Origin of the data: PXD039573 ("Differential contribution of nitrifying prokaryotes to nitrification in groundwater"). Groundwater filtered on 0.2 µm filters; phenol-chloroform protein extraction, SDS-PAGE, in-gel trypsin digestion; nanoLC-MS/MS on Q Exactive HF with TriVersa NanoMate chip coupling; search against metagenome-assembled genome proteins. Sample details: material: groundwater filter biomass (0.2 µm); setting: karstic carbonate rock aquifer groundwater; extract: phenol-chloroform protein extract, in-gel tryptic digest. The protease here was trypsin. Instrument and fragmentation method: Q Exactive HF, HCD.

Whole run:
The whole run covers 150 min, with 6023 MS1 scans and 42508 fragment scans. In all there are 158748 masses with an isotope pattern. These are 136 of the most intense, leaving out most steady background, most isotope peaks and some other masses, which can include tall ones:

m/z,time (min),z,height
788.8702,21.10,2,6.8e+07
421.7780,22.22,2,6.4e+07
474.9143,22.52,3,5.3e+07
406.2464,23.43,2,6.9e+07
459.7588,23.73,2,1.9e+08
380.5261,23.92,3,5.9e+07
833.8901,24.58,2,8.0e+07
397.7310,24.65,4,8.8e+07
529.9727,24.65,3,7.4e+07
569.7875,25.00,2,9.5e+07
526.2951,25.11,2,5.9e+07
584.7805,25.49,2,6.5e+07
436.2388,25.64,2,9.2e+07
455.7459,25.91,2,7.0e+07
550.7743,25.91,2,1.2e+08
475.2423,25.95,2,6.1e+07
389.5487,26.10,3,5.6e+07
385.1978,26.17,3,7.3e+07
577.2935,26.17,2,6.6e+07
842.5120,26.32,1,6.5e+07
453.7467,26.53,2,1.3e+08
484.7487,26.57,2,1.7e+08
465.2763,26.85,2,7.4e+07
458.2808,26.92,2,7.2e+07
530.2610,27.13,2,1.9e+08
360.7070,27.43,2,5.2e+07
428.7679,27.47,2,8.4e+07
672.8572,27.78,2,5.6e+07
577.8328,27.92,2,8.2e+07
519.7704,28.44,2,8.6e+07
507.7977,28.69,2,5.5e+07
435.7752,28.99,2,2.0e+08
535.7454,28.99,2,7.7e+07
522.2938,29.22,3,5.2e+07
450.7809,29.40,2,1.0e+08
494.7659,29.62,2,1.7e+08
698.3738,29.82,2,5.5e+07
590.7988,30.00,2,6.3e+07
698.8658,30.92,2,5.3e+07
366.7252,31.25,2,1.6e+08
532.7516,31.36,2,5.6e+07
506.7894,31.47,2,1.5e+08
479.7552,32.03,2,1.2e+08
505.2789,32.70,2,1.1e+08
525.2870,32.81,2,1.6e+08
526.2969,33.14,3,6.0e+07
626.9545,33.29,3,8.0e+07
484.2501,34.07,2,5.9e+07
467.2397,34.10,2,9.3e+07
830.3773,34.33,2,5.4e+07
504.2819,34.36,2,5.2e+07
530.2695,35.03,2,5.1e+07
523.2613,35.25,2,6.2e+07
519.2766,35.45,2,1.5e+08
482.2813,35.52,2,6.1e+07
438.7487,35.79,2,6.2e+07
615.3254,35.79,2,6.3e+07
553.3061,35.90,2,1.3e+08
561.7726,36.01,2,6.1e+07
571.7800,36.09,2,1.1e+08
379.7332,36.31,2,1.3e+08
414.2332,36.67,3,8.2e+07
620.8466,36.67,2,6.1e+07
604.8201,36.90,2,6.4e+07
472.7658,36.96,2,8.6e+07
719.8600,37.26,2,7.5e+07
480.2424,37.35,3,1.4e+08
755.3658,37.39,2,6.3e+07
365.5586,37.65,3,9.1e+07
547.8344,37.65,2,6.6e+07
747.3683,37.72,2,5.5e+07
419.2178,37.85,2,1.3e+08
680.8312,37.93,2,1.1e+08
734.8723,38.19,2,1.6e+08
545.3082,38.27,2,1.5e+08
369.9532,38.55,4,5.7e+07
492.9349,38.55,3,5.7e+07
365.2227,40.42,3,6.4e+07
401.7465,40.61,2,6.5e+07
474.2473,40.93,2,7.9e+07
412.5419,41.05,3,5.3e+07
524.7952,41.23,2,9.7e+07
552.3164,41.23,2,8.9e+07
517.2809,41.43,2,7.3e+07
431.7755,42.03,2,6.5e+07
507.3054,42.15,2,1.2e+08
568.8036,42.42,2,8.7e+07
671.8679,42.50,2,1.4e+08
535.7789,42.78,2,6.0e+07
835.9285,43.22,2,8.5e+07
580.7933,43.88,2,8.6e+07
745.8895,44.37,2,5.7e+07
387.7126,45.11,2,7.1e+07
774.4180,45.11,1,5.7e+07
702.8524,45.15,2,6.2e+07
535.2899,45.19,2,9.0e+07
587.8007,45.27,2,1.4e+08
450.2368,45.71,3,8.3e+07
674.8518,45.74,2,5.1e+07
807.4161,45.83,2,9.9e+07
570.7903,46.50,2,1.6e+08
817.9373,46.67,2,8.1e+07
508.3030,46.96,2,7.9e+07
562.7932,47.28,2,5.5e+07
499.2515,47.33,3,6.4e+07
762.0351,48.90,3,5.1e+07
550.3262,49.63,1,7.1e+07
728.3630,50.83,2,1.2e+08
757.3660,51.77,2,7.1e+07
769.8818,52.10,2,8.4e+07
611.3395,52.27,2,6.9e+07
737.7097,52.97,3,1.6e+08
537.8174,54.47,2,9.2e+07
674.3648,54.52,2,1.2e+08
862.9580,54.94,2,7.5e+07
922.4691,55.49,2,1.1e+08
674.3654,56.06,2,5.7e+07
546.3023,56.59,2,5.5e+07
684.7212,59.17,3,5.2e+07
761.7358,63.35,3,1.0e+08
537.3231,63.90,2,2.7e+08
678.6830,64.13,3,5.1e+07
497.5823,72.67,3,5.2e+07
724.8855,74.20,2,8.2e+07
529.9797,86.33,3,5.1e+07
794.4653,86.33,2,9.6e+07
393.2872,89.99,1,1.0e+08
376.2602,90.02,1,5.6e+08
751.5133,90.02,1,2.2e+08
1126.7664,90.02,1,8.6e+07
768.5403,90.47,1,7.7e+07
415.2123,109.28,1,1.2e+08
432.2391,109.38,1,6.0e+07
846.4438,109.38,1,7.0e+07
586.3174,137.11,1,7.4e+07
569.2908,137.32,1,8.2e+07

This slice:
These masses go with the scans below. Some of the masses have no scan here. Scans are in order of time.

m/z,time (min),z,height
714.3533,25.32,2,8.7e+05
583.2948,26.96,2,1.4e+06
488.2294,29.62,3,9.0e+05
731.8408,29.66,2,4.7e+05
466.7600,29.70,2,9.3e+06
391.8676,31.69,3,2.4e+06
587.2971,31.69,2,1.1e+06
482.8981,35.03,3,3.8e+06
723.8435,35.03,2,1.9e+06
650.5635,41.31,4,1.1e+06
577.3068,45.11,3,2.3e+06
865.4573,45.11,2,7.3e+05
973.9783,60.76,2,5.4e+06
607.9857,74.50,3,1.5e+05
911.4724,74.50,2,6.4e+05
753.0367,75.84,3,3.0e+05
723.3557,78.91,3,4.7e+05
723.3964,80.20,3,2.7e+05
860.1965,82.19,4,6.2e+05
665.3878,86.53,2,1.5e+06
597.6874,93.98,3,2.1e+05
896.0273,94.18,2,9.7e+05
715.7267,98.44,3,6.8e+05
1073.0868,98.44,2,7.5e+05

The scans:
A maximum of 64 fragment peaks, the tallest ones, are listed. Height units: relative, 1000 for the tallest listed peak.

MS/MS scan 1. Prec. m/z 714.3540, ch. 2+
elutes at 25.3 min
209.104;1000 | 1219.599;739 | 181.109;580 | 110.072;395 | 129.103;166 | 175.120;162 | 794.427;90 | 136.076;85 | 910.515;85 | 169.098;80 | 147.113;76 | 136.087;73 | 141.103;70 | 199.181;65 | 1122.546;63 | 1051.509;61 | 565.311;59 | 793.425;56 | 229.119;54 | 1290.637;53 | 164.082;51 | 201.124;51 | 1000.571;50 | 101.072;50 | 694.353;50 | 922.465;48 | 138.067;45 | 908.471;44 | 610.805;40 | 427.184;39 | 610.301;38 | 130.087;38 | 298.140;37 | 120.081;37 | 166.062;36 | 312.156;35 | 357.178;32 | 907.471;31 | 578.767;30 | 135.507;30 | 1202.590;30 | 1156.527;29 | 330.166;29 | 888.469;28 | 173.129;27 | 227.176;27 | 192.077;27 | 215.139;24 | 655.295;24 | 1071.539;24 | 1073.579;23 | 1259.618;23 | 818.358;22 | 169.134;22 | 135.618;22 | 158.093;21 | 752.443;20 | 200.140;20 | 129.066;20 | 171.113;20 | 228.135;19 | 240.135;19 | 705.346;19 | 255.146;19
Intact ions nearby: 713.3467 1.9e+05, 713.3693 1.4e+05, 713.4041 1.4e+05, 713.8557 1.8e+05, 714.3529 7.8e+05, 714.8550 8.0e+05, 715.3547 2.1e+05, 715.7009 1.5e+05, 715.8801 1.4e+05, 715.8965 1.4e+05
First choice: HAPAEEVEYINR (very strong)
Annotation:
175.12,y1
565.31,y4
694.35,y5
793.43,y6
922.47,y7
1051.51,y8
1122.55,y9
1219.60,y10
610.30,y10^2+
1290.64,y11
209.10,b2
158.09,y1-NH3
181.11,a2
705.35,parent-H2O^2+
141.10,internal AP-CO
169.10,internal AP
200.14,internal IN-CO
201.12,internal EV-CO
228.14,internal IN
229.12,internal EV
240.14,internal APA
298.14,internal PAE
427.18,internal PAEE
655.30,internal PAEEVE
110.07,Imm-H
136.08,Imm-Y
610.81,y10^2+ isotope

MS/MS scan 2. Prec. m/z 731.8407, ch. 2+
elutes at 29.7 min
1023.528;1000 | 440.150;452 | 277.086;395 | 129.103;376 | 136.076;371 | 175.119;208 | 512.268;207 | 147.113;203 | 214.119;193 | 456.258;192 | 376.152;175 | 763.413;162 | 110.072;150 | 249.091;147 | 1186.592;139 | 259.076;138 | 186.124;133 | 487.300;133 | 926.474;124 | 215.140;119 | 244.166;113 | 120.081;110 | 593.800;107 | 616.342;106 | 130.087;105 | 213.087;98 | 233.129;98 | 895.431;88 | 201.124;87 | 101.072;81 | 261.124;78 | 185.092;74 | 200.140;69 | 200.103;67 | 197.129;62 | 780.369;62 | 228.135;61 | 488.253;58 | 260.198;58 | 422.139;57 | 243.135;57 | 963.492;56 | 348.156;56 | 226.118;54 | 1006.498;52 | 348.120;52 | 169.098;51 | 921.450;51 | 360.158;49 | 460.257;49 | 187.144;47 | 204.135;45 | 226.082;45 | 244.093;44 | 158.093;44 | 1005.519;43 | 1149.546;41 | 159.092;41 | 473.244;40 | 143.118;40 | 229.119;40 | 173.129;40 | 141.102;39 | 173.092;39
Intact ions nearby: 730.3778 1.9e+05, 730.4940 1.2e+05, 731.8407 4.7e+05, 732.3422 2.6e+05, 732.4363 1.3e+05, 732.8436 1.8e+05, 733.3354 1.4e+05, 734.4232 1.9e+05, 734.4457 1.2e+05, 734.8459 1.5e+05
First choice: M[+15.9949]EYPYFESRPK (very strong)
Annotation:
147.11,y1
244.17,y2
487.30,y4
616.34,y5
763.41,y6
926.47,y7
1023.53,y8
512.27,y8^2+
1186.59,y9
593.80,y9^2+
277.09,b2
440.15,b3
129.10,y1-H2O
130.09,y1-NH3
1005.52,y8-H2O
1006.50,y8-NH3
213.09,b2-CH4SO
259.08,b2-H2O
376.15,b3-CH4SO
422.14,b3-H2O
249.09,a2
233.13,internal YP-CO
261.12,internal YP
780.37,internal PYFESR
120.08,Imm-F
136.08,Imm-Y

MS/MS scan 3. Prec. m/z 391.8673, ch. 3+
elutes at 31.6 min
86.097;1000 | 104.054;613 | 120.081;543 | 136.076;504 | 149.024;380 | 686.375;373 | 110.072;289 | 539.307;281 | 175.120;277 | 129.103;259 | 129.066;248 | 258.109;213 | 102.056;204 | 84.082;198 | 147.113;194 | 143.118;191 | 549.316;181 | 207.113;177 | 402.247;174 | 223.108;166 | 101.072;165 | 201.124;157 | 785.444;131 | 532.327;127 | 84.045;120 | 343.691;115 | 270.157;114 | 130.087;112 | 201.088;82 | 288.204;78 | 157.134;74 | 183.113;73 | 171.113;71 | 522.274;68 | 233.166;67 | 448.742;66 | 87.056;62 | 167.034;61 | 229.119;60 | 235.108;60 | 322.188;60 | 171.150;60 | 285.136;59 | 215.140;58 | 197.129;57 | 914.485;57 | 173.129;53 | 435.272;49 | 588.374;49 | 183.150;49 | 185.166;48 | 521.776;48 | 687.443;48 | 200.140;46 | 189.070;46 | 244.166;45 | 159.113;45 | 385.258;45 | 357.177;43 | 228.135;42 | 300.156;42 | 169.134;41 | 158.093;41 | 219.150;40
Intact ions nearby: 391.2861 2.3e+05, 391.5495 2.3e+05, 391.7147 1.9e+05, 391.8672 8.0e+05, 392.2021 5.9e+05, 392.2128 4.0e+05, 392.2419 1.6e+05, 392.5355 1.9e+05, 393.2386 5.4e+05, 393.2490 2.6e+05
First choice: MGAEVFHNLR (very strong)
Annotation:
175.12,y1
288.20,y2
402.25,y3
539.31,y4
270.16,y4^2+
686.38,y5
343.69,y5^2+
785.44,y6
914.49,y7
521.78,y9^2+
189.07,b2
158.09,y1-NH3
522.27,y4-NH3
448.74,y7-H2O^2+
101.07,internal GA-CO
129.07,internal GA
200.14,internal NL-CO
201.09,internal AE
201.12,internal EV-CO
228.14,internal NL
229.12,internal EV
258.11,internal GAE
285.14,internal FH
300.16,internal AEV
357.18,internal GAEV
84.05,Imm-E-H2O
86.10,Imm-L/I
87.06,Imm-N
102.06,Imm-E
104.05,Imm-M
110.07,Imm-H
120.08,Imm-F

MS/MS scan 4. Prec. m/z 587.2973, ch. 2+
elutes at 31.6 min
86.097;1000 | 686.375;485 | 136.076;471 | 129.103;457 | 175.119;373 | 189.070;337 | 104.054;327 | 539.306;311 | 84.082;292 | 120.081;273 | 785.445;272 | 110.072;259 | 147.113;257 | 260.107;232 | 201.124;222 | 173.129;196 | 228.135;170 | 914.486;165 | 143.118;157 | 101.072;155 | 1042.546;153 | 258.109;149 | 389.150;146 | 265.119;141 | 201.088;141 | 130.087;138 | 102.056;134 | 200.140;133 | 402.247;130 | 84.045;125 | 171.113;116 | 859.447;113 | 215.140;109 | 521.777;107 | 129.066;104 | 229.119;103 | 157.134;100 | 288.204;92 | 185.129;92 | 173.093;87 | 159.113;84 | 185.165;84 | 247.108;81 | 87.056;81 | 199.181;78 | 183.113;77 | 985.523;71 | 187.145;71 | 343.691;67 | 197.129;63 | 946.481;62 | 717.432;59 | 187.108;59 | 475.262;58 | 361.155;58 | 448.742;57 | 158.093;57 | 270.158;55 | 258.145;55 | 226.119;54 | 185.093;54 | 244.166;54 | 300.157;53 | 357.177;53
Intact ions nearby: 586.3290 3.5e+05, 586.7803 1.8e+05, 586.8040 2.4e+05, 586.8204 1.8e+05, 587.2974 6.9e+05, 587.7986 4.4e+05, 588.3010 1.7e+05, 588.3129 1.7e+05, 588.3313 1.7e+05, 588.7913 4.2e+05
The same neutral mass as scan 3, in a different charge state and at about the same time. Shared peaks include that scan's y2, y3, y4, y5, y5^2+, y6, y7 and y9^2+.
First choice: MGAEVFHNLR (very strong)
Annotation:
175.12,y1
288.20,y2
402.25,y3
539.31,y4
686.38,y5
343.69,y5^2+
785.45,y6
914.49,y7
985.52,y8
1042.55,y9
521.78,y9^2+
189.07,b2
260.11,b3
389.15,b4
158.09,y1-NH3
448.74,y7-H2O^2+
361.16,a4
101.07,internal GA-CO
129.07,internal GA
173.09,internal AE-CO
200.14,internal NL-CO
201.09,internal AE
201.12,internal EV-CO
228.14,internal NL
229.12,internal EV
258.11,internal GAE
300.16,internal AEV
357.18,internal GAEV
84.05,Imm-E-H2O
86.10,Imm-L/I
87.06,Imm-N
102.06,Imm-E
104.05,Imm-M
110.07,Imm-H
120.08,Imm-F

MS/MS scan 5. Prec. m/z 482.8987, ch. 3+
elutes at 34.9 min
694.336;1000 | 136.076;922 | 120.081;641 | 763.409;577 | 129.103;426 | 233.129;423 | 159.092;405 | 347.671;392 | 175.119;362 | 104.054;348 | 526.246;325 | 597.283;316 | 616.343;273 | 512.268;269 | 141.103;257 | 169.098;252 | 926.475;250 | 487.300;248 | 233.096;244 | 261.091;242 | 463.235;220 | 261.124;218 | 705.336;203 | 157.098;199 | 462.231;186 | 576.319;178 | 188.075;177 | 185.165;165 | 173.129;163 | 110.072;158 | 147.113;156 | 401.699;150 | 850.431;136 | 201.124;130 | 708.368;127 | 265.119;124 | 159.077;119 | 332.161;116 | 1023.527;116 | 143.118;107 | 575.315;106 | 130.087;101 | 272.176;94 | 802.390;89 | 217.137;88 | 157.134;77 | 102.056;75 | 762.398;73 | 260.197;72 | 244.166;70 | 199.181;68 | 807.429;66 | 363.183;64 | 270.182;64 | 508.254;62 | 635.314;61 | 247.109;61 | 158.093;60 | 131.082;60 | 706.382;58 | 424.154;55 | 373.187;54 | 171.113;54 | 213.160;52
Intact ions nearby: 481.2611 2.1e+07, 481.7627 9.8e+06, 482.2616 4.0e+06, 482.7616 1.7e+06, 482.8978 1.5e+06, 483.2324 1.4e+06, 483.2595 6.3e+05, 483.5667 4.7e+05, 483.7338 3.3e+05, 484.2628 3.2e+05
Compared with scan 2, this peptide measures about 15.99 Da lighter. Shared peaks include scan 2's y1, y2, y4, y5, y6, y7, y8 and y8^2+. Moved by the same mass: that scan's b2 to 261.09, b3 to 424.15.
First choice: MEYPYFESRPK (very strong)
Annotation:
147.11,y1
244.17,y2
487.30,y4
616.34,y5
763.41,y6
926.48,y7
1023.53,y8
512.27,y8^2+
261.09,b2
424.15,b3
129.10,y1-H2O
130.09,y1-NH3
233.10,a2
102.06,Imm-E
104.05,Imm-M
120.08,Imm-F
136.08,Imm-Y

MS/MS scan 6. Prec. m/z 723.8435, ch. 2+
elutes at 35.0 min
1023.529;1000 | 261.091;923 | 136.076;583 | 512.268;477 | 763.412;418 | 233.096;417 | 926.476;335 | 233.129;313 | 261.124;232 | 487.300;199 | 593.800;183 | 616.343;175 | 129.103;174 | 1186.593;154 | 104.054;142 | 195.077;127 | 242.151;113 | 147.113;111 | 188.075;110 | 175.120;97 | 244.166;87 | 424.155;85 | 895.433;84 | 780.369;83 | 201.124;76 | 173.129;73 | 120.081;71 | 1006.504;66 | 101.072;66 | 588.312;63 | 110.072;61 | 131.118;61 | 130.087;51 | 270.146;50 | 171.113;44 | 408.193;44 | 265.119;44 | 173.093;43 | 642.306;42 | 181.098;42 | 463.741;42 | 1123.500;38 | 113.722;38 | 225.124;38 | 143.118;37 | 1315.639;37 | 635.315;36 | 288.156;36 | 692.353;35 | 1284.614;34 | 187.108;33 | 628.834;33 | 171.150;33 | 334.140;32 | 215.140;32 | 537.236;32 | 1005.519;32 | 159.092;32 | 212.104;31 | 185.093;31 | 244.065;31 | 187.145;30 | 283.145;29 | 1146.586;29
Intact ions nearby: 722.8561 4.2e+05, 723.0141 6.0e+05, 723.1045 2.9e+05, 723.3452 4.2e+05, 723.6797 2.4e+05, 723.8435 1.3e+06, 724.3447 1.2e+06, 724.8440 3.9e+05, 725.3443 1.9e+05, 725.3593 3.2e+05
Same neutral mass as scan 5, at another charge and at about the same time. Recurring here: scan 5's y1, y2, y4, y5, y6, y7, y8 and y8^2+.
First choice: MEYPYFESRPK (very strong)
Annotation:
147.11,y1
244.17,y2
487.30,y4
616.34,y5
763.41,y6
926.48,y7
463.74,y7^2+
1023.53,y8
512.27,y8^2+
1186.59,y9
593.80,y9^2+
1315.64,y10
261.09,b2
424.16,b3
129.10,y1-H2O
130.09,y1-NH3
1005.52,y8-H2O
1006.50,y8-NH3
233.10,a2
233.13,internal YP-CO
261.12,internal YP
408.19,internal PYF
537.24,internal PYFE
780.37,internal PYFESR
104.05,Imm-M
120.08,Imm-F
136.08,Imm-Y

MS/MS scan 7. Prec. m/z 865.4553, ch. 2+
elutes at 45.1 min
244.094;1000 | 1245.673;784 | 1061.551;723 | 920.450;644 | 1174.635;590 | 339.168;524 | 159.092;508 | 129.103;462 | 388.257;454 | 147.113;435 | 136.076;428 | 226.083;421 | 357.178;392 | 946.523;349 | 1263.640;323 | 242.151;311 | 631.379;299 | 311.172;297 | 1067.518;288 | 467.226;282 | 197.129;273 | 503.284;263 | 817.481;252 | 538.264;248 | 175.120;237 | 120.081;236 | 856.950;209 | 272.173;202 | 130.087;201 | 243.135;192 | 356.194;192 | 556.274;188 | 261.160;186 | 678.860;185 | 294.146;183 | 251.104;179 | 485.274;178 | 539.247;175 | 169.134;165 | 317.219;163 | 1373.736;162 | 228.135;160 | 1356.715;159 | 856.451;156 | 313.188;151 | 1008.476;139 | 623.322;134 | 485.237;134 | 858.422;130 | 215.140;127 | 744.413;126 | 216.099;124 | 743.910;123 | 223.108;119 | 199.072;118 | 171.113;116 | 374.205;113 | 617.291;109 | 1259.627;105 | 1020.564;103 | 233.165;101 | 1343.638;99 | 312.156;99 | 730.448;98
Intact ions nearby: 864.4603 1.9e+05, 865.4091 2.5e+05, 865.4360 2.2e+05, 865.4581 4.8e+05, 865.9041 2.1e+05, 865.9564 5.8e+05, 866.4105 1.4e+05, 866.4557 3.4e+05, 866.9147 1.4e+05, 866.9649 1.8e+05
First choice: ENLQALDESVKDAGLK (very strong)
Annotation:
147.11,y1
317.22,y3
388.26,y4
503.28,y5
631.38,y6
730.45,y7
817.48,y8
946.52,y9
1061.55,y10
1174.64,y11
1245.67,y12
1373.74,y13
743.91,y14^2+
244.09,b2
357.18,b3
485.24,b4
556.27,b5
129.10,y1-H2O
130.09,y1-NH3
485.27,y5-H2O
1356.72,y13-NH3
678.86,y13-NH3^2+
226.08,b2-H2O
339.17,b3-H2O
467.23,b4-H2O
538.26,b5-H2O
539.25,b5-NH3
216.10,a2
856.45,parent-H2O^2+
171.11,internal GL
228.14,internal NL
242.15,internal LQ
313.19,internal LQA
356.19,internal NLQ
744.41,y14^2+ isotope
856.95,parent-H2O^2+ isotope

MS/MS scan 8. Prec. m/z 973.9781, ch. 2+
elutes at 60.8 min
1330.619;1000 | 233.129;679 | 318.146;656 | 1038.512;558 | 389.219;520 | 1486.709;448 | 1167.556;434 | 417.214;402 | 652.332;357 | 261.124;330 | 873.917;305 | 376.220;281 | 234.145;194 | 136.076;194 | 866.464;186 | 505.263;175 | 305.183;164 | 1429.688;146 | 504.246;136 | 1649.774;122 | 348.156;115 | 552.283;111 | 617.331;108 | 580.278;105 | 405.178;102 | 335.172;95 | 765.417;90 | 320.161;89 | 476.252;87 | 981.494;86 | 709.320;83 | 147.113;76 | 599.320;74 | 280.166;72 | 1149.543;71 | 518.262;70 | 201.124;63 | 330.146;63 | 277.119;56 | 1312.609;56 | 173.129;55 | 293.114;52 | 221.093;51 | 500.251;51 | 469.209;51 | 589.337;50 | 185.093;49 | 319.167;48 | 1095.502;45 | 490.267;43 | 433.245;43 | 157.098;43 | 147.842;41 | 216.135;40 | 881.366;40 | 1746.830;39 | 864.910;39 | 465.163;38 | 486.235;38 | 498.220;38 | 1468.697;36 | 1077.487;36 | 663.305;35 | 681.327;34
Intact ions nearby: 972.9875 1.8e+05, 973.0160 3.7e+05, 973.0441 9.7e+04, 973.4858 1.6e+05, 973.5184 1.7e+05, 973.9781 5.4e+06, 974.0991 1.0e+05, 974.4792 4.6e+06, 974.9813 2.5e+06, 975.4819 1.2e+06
First choice: LSPYGVYEGDTIFEASAK (strong) / LSPYGVYEGDTIFEAASK (very weak)
Two adjacent residues could be the other way round.
Annotation for the first candidate:
147.11,y1
305.18,y3
376.22,y4
505.26,y5
652.33,y6
765.42,y7
866.46,y8
981.49,y9
1038.51,y10
1167.56,y11
1330.62,y12
1429.69,y13
1486.71,y14
1649.77,y15
1746.83,y16
873.92,y16^2+
201.12,b2
518.26,b5
617.33,b6
1149.54,y11-H2O
1312.61,y12-H2O
1468.70,y14-H2O
864.91,y16-H2O^2+
280.17,b3-H2O
500.25,b5-H2O
599.32,b6-H2O
173.13,a2
490.27,a5
589.34,a6
157.10,internal GV
185.09,internal SP
221.09,internal YG
233.13,internal PY-CO
261.12,internal PY
277.12,internal FE
293.11,internal YE
318.15,internal PYG
320.16,internal YGV
330.15,internal SPY-H2O
348.16,internal SPY
405.18,internal SPYG
417.21,internal PYGV
465.16,internal YEGD
580.28,internal PYGVY
709.32,internal PYGVYE
136.08,Imm-Y

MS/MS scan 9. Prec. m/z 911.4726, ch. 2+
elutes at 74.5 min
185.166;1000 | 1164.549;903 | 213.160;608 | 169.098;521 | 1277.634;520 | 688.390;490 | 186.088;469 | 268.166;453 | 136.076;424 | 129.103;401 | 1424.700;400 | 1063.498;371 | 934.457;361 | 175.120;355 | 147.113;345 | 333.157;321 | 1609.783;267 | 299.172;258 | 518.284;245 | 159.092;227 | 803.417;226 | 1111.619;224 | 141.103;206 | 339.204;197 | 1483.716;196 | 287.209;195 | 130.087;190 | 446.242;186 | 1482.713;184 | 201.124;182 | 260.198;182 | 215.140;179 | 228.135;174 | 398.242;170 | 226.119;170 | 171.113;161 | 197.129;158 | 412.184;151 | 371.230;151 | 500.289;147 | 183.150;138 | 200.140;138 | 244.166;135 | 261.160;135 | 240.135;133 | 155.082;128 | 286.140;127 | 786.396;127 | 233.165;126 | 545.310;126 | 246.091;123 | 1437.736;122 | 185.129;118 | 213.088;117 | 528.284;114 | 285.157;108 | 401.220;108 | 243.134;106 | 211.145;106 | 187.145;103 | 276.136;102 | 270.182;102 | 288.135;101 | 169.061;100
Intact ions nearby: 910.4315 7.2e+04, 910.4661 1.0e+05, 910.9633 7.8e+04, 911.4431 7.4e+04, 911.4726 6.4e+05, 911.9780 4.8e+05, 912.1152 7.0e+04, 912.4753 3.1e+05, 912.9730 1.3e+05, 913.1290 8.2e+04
First choice: VIGQFLTEMDGIEELK (very strong)
Annotation:
147.11,y1
260.20,y2
518.28,y4
688.39,y6
803.42,y7
934.46,y8
1063.50,y9
1164.55,y10
1277.63,y11
1424.70,y12
1609.78,y14
213.16,b2
270.18,b3
398.24,b4
545.31,b5
129.10,y1-H2O
130.09,y1-NH3
371.23,y3-H2O
786.40,y7-NH3
528.28,b5-NH3
185.17,a2
171.11,internal IG
186.09,internal GQ
187.15,internal LT-CO
197.13,internal LT-H2O
215.14,internal LT
233.17,internal FL-CO
243.13,internal IE
261.16,internal FL
276.14,internal QF
286.14,internal DGI
299.17,internal IGQ
333.16,internal GQF
446.24,internal IGQF

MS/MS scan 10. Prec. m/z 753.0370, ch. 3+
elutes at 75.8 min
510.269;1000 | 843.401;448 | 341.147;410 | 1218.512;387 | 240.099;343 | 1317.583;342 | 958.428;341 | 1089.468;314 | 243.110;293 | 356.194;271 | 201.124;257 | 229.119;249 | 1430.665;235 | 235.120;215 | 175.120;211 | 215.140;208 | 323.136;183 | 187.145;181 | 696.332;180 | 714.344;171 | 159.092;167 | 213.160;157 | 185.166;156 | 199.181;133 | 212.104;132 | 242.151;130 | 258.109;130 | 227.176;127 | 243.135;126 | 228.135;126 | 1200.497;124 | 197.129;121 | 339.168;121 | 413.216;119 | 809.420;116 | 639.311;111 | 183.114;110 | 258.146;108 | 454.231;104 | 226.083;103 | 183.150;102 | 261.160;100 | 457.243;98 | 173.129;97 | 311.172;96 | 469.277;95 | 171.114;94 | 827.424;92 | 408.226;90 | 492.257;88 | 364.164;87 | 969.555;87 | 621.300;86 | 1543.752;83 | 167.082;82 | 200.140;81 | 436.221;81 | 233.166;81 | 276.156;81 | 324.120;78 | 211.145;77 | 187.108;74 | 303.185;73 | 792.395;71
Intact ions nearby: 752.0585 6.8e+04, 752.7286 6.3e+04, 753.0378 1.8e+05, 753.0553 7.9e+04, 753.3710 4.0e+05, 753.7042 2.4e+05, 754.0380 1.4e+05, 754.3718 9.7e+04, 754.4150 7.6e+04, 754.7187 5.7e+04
First choice: EQTLNQILVEMDGFEPHEK (very strong)
Annotation:
276.16,y2
413.22,y3
510.27,y4
639.31,y5
843.40,y7
958.43,y8
1089.47,y9
1218.51,y10
1317.58,y11
1430.67,y12
1543.75,y13
258.11,b2
714.34,b6
827.42,b7
258.15,y2-H2O
492.26,y4-H2O
621.30,y5-H2O
1200.50,y10-H2O
240.10,b2-H2O
341.15,b3-H2O
454.23,b4-H2O
696.33,b6-H2O
809.42,b7-H2O
185.17,internal LV-CO
187.15,internal TL-CO
197.13,internal TL-H2O
199.18,internal IL-CO
200.14,internal LN-CO
201.12,internal VE-CO
213.16,internal LV
215.14,internal TL
227.18,internal IL
228.14,internal LN
229.12,internal VE
235.12,internal PH
242.15,internal QI
243.11,internal NQ
356.19,internal LNQ
364.16,internal EPH
457.24,internal QTLN
469.28,internal LNQI

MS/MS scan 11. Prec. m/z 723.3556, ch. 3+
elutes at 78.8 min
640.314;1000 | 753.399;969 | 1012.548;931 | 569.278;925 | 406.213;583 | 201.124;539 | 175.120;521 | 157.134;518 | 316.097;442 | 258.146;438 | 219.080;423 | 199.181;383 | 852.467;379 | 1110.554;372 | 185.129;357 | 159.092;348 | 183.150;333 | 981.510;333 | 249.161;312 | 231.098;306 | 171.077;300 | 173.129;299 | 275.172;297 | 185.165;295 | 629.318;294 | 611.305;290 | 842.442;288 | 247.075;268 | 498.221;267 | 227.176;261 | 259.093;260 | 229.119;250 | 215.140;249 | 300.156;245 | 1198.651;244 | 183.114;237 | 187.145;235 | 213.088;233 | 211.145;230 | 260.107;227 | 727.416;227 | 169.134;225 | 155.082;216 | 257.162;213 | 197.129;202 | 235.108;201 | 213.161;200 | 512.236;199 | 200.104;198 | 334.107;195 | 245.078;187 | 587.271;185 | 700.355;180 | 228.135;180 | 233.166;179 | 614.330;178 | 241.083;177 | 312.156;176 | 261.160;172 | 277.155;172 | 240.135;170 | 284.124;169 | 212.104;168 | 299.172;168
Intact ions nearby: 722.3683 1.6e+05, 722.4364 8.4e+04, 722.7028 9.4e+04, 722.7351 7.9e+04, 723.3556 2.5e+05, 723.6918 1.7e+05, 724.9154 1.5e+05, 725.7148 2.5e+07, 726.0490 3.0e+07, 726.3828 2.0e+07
First choice: none found

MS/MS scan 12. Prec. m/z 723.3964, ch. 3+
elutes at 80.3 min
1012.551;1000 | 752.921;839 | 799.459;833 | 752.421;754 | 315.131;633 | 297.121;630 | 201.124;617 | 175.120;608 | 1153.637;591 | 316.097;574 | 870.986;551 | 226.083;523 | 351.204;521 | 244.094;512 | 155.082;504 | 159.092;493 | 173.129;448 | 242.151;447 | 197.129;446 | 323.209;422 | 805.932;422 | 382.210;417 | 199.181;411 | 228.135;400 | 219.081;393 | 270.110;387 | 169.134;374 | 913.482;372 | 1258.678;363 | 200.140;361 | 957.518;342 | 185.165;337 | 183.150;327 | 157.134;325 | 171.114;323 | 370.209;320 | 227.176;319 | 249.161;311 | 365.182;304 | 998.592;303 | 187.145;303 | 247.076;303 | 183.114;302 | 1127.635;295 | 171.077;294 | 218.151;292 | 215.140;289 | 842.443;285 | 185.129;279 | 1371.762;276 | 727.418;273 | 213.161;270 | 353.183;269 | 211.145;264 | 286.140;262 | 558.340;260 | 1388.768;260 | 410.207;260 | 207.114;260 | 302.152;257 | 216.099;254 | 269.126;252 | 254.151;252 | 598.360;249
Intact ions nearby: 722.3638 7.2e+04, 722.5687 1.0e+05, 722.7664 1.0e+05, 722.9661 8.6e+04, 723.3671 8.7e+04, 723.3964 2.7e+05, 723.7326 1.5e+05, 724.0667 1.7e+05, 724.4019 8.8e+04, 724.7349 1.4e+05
First choice: ENAILQQLMEAKPIED[+14.0157]LAK (weak) / ENAILQQLMEAKPIE[+14.0157]DLAK (very weak)
Positional isomers that this scan does not fully resolve.
Annotation for the first candidate:
218.15,y2
799.46,y7
998.59,y9
1127.64,y10
1258.68,y11
1371.76,y12
870.99,y15^2+
244.09,b2
315.13,b3
200.14,y2-H2O
201.12,y2-NH3
805.93,y14-NH3^2+
226.08,b2-H2O
297.12,b3-H2O
410.21,b4-H2O
216.10,a2
370.21,internal LQQ

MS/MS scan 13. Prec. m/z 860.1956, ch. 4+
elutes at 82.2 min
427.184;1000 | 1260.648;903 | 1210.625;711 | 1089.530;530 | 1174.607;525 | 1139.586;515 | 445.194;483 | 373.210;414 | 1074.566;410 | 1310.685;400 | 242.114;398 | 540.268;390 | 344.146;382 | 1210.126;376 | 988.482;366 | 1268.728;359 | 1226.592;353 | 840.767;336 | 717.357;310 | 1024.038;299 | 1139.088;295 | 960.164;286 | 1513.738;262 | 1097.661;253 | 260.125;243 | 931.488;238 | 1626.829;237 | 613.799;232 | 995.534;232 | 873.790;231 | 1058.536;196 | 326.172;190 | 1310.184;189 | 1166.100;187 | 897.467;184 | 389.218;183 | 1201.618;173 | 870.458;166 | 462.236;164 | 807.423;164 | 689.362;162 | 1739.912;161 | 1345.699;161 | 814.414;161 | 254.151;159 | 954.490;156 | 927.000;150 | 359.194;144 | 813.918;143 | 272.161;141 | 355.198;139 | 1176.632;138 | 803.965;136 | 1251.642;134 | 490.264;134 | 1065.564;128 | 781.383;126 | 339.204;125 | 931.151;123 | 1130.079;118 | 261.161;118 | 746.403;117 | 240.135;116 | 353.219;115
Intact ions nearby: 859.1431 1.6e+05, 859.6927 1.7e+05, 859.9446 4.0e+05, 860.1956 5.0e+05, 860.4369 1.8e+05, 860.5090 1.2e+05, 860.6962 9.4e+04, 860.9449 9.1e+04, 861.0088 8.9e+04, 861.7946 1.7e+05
First choice: DVETISTAVTAAETGHLILSSLHTNNAAQTVDR via the M+2 peak (very strong)
Annotation:
389.22,y3
490.26,y4
689.36,y6
988.48,y9
1089.53,y10
1226.59,y11
613.80,y11^2+
1513.74,y14
1626.83,y15
813.92,y15^2+
1739.91,y16
870.46,y16^2+
927.00,y17^2+
995.53,y18^2+
1024.04,y19^2+
1074.57,y20^2+
1139.09,y21^2+
1174.61,y22^2+
1210.13,y23^2+
1260.65,y24^2+
840.77,y24^3+
1310.18,y25^2+
873.79,y25^3+
1345.70,y26^2+
897.47,y26^3+
931.15,y27^3+
960.16,y28^3+
344.15,b3
445.19,b4
1065.56,y20-H2O^2+
1130.08,y21-H2O^2+
1166.10,y22-NH3^2+
1201.62,y23-NH3^2+
1251.64,y24-H2O^2+
427.18,b4-H2O
540.27,b5-H2O
242.11,internal STA-H2O
254.15,internal TAV-H2O
260.13,internal STA
272.16,internal TAV
359.19,internal STAV
373.21,internal ISTA
814.41,y15^2+ isotope
931.49,y27^3+ isotope
1139.59,y21^2+ isotope
1210.63,y23^2+ isotope
1310.69,y25^2+ isotope

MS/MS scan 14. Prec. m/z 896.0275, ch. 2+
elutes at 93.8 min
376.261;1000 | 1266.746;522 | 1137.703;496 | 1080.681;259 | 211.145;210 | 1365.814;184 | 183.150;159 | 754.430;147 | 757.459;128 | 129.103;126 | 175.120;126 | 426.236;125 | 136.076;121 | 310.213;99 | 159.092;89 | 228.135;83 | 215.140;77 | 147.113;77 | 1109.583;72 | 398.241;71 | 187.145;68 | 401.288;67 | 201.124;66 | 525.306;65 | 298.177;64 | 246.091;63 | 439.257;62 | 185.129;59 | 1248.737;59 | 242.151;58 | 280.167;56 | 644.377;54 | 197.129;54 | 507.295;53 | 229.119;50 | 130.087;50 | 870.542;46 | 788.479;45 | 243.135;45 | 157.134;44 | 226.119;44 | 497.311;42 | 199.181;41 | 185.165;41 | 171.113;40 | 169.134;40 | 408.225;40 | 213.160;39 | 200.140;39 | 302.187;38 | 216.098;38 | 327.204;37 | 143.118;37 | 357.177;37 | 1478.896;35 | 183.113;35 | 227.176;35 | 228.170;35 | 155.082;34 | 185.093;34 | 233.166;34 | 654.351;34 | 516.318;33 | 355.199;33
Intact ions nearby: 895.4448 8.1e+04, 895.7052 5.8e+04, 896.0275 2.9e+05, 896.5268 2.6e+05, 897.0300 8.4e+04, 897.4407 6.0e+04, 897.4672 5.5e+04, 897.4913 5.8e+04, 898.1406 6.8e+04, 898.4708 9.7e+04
First choice: AGSPLVEGPLILQDILR (very strong)
Annotation:
175.12,y1
401.29,y3
516.32,y4
644.38,y5
757.46,y6
870.54,y7
1080.68,y9
1137.70,y10
1266.75,y11
1365.81,y12
1478.90,y13
788.48,y14^2+
216.10,b3
426.24,b5
525.31,b6
654.35,b7
1248.74,y11-H2O
408.23,b5-H2O
507.30,b6-H2O
398.24,a5
497.31,a6
280.17,internal SPL-H2O
298.18,internal SPL
310.21,internal PLV
355.20,internal GSPL
357.18,internal LQD
439.26,internal PLVE

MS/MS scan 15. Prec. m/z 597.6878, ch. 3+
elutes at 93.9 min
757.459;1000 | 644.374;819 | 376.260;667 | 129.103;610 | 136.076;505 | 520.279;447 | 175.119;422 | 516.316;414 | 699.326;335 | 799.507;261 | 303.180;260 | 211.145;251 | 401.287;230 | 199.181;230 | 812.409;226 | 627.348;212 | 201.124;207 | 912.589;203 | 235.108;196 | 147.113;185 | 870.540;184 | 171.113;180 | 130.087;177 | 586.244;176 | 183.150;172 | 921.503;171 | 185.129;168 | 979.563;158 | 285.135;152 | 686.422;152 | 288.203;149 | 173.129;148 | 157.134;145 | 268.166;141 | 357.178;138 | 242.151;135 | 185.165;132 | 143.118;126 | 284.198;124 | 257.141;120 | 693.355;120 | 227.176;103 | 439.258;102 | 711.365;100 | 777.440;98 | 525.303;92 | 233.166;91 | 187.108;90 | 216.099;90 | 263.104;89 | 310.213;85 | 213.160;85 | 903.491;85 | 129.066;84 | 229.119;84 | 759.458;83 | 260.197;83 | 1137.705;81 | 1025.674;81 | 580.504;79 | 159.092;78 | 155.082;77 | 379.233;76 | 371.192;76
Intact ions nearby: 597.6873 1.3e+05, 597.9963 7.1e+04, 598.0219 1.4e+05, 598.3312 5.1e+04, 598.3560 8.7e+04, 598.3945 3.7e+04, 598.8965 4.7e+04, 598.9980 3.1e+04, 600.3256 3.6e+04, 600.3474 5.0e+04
The same neutral mass as scan 14, at another charge and at about the same time. Recurring here: that scan's b6, y1, y3, y4, y5, y6, y7 and y10.
First choice: AGSPLVEGPLILQDILR (very strong)
Annotation:
175.12,y1
288.20,y2
401.29,y3
516.32,y4
644.37,y5
757.46,y6
379.23,y6^2+
870.54,y7
1137.71,y10
129.07,b2
216.10,b3
525.30,b6
711.37,b8
921.50,b10
627.35,y5-NH3
693.36,b8-H2O
903.49,b10-H2O
268.17,internal GPL
310.21,internal PLV
357.18,internal LQD
439.26,internal PLVE

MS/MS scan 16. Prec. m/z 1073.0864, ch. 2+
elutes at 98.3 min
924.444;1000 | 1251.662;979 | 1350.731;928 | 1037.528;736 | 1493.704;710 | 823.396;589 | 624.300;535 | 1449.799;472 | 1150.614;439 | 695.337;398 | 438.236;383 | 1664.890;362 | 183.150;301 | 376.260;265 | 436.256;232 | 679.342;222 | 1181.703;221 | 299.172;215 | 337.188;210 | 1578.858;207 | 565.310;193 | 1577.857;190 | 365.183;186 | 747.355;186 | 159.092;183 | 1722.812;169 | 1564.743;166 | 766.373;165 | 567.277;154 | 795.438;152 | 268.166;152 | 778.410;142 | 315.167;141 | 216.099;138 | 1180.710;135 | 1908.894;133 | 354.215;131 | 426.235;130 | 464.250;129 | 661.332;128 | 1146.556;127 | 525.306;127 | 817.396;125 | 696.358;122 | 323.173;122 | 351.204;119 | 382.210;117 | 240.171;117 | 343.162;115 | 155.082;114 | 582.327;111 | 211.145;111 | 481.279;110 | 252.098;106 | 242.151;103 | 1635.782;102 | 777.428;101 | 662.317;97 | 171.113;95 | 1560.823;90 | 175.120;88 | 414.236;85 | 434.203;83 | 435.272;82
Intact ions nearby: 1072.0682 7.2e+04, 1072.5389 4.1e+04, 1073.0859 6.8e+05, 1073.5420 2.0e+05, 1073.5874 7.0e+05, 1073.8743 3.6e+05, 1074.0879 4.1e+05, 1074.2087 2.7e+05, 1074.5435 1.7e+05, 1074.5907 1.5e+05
First choice: unassigned

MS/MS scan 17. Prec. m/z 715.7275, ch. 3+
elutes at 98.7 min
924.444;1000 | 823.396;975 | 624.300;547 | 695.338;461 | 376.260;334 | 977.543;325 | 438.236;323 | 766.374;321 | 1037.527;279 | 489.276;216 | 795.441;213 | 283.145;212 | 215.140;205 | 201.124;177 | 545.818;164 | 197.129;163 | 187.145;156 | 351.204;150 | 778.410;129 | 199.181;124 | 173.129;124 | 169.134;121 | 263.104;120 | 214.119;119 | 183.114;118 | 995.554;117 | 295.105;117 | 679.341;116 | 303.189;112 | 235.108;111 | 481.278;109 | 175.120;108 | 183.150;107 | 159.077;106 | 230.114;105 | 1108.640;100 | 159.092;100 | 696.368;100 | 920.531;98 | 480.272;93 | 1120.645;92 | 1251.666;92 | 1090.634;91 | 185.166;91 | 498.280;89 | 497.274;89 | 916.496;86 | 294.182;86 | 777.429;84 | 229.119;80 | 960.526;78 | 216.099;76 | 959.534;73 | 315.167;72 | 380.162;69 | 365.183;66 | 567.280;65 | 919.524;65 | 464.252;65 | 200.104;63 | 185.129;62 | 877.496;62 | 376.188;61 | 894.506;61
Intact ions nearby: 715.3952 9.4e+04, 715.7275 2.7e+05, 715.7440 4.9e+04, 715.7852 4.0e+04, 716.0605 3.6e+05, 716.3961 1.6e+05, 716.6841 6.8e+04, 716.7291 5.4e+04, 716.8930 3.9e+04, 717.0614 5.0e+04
First choice: not identified

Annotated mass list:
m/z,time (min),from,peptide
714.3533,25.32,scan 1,HAPAEEVEYINR
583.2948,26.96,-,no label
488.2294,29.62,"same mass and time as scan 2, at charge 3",M[+15.9949]EYPYFESRPK
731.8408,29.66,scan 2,M[+15.9949]EYPYFESRPK
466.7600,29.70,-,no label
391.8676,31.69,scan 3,MGAEVFHNLR
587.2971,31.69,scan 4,MGAEVFHNLR
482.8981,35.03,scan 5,MEYPYFESRPK
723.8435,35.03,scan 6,MEYPYFESRPK
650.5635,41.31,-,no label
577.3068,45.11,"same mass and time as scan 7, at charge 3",ENLQALDESVKDAGLK
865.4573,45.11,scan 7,ENLQALDESVKDAGLK
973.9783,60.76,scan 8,LSPYGVYEGDTIFEASAK
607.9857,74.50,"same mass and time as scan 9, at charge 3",VIGQFLTEMDGIEELK
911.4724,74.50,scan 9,VIGQFLTEMDGIEELK
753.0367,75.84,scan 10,EQTLNQILVEMDGFEPHEK
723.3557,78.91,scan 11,no label
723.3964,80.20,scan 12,ENAILQQLMEAKPIED[+14.0157]LAK (site uncertain)
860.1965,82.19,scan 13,DVETISTAVTAAETGHLILSSLHTNNAAQTVDR via the M+2 peak
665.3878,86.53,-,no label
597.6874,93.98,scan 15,AGSPLVEGPLILQDILR
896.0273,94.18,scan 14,AGSPLVEGPLILQDILR
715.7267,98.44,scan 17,no label
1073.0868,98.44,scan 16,no label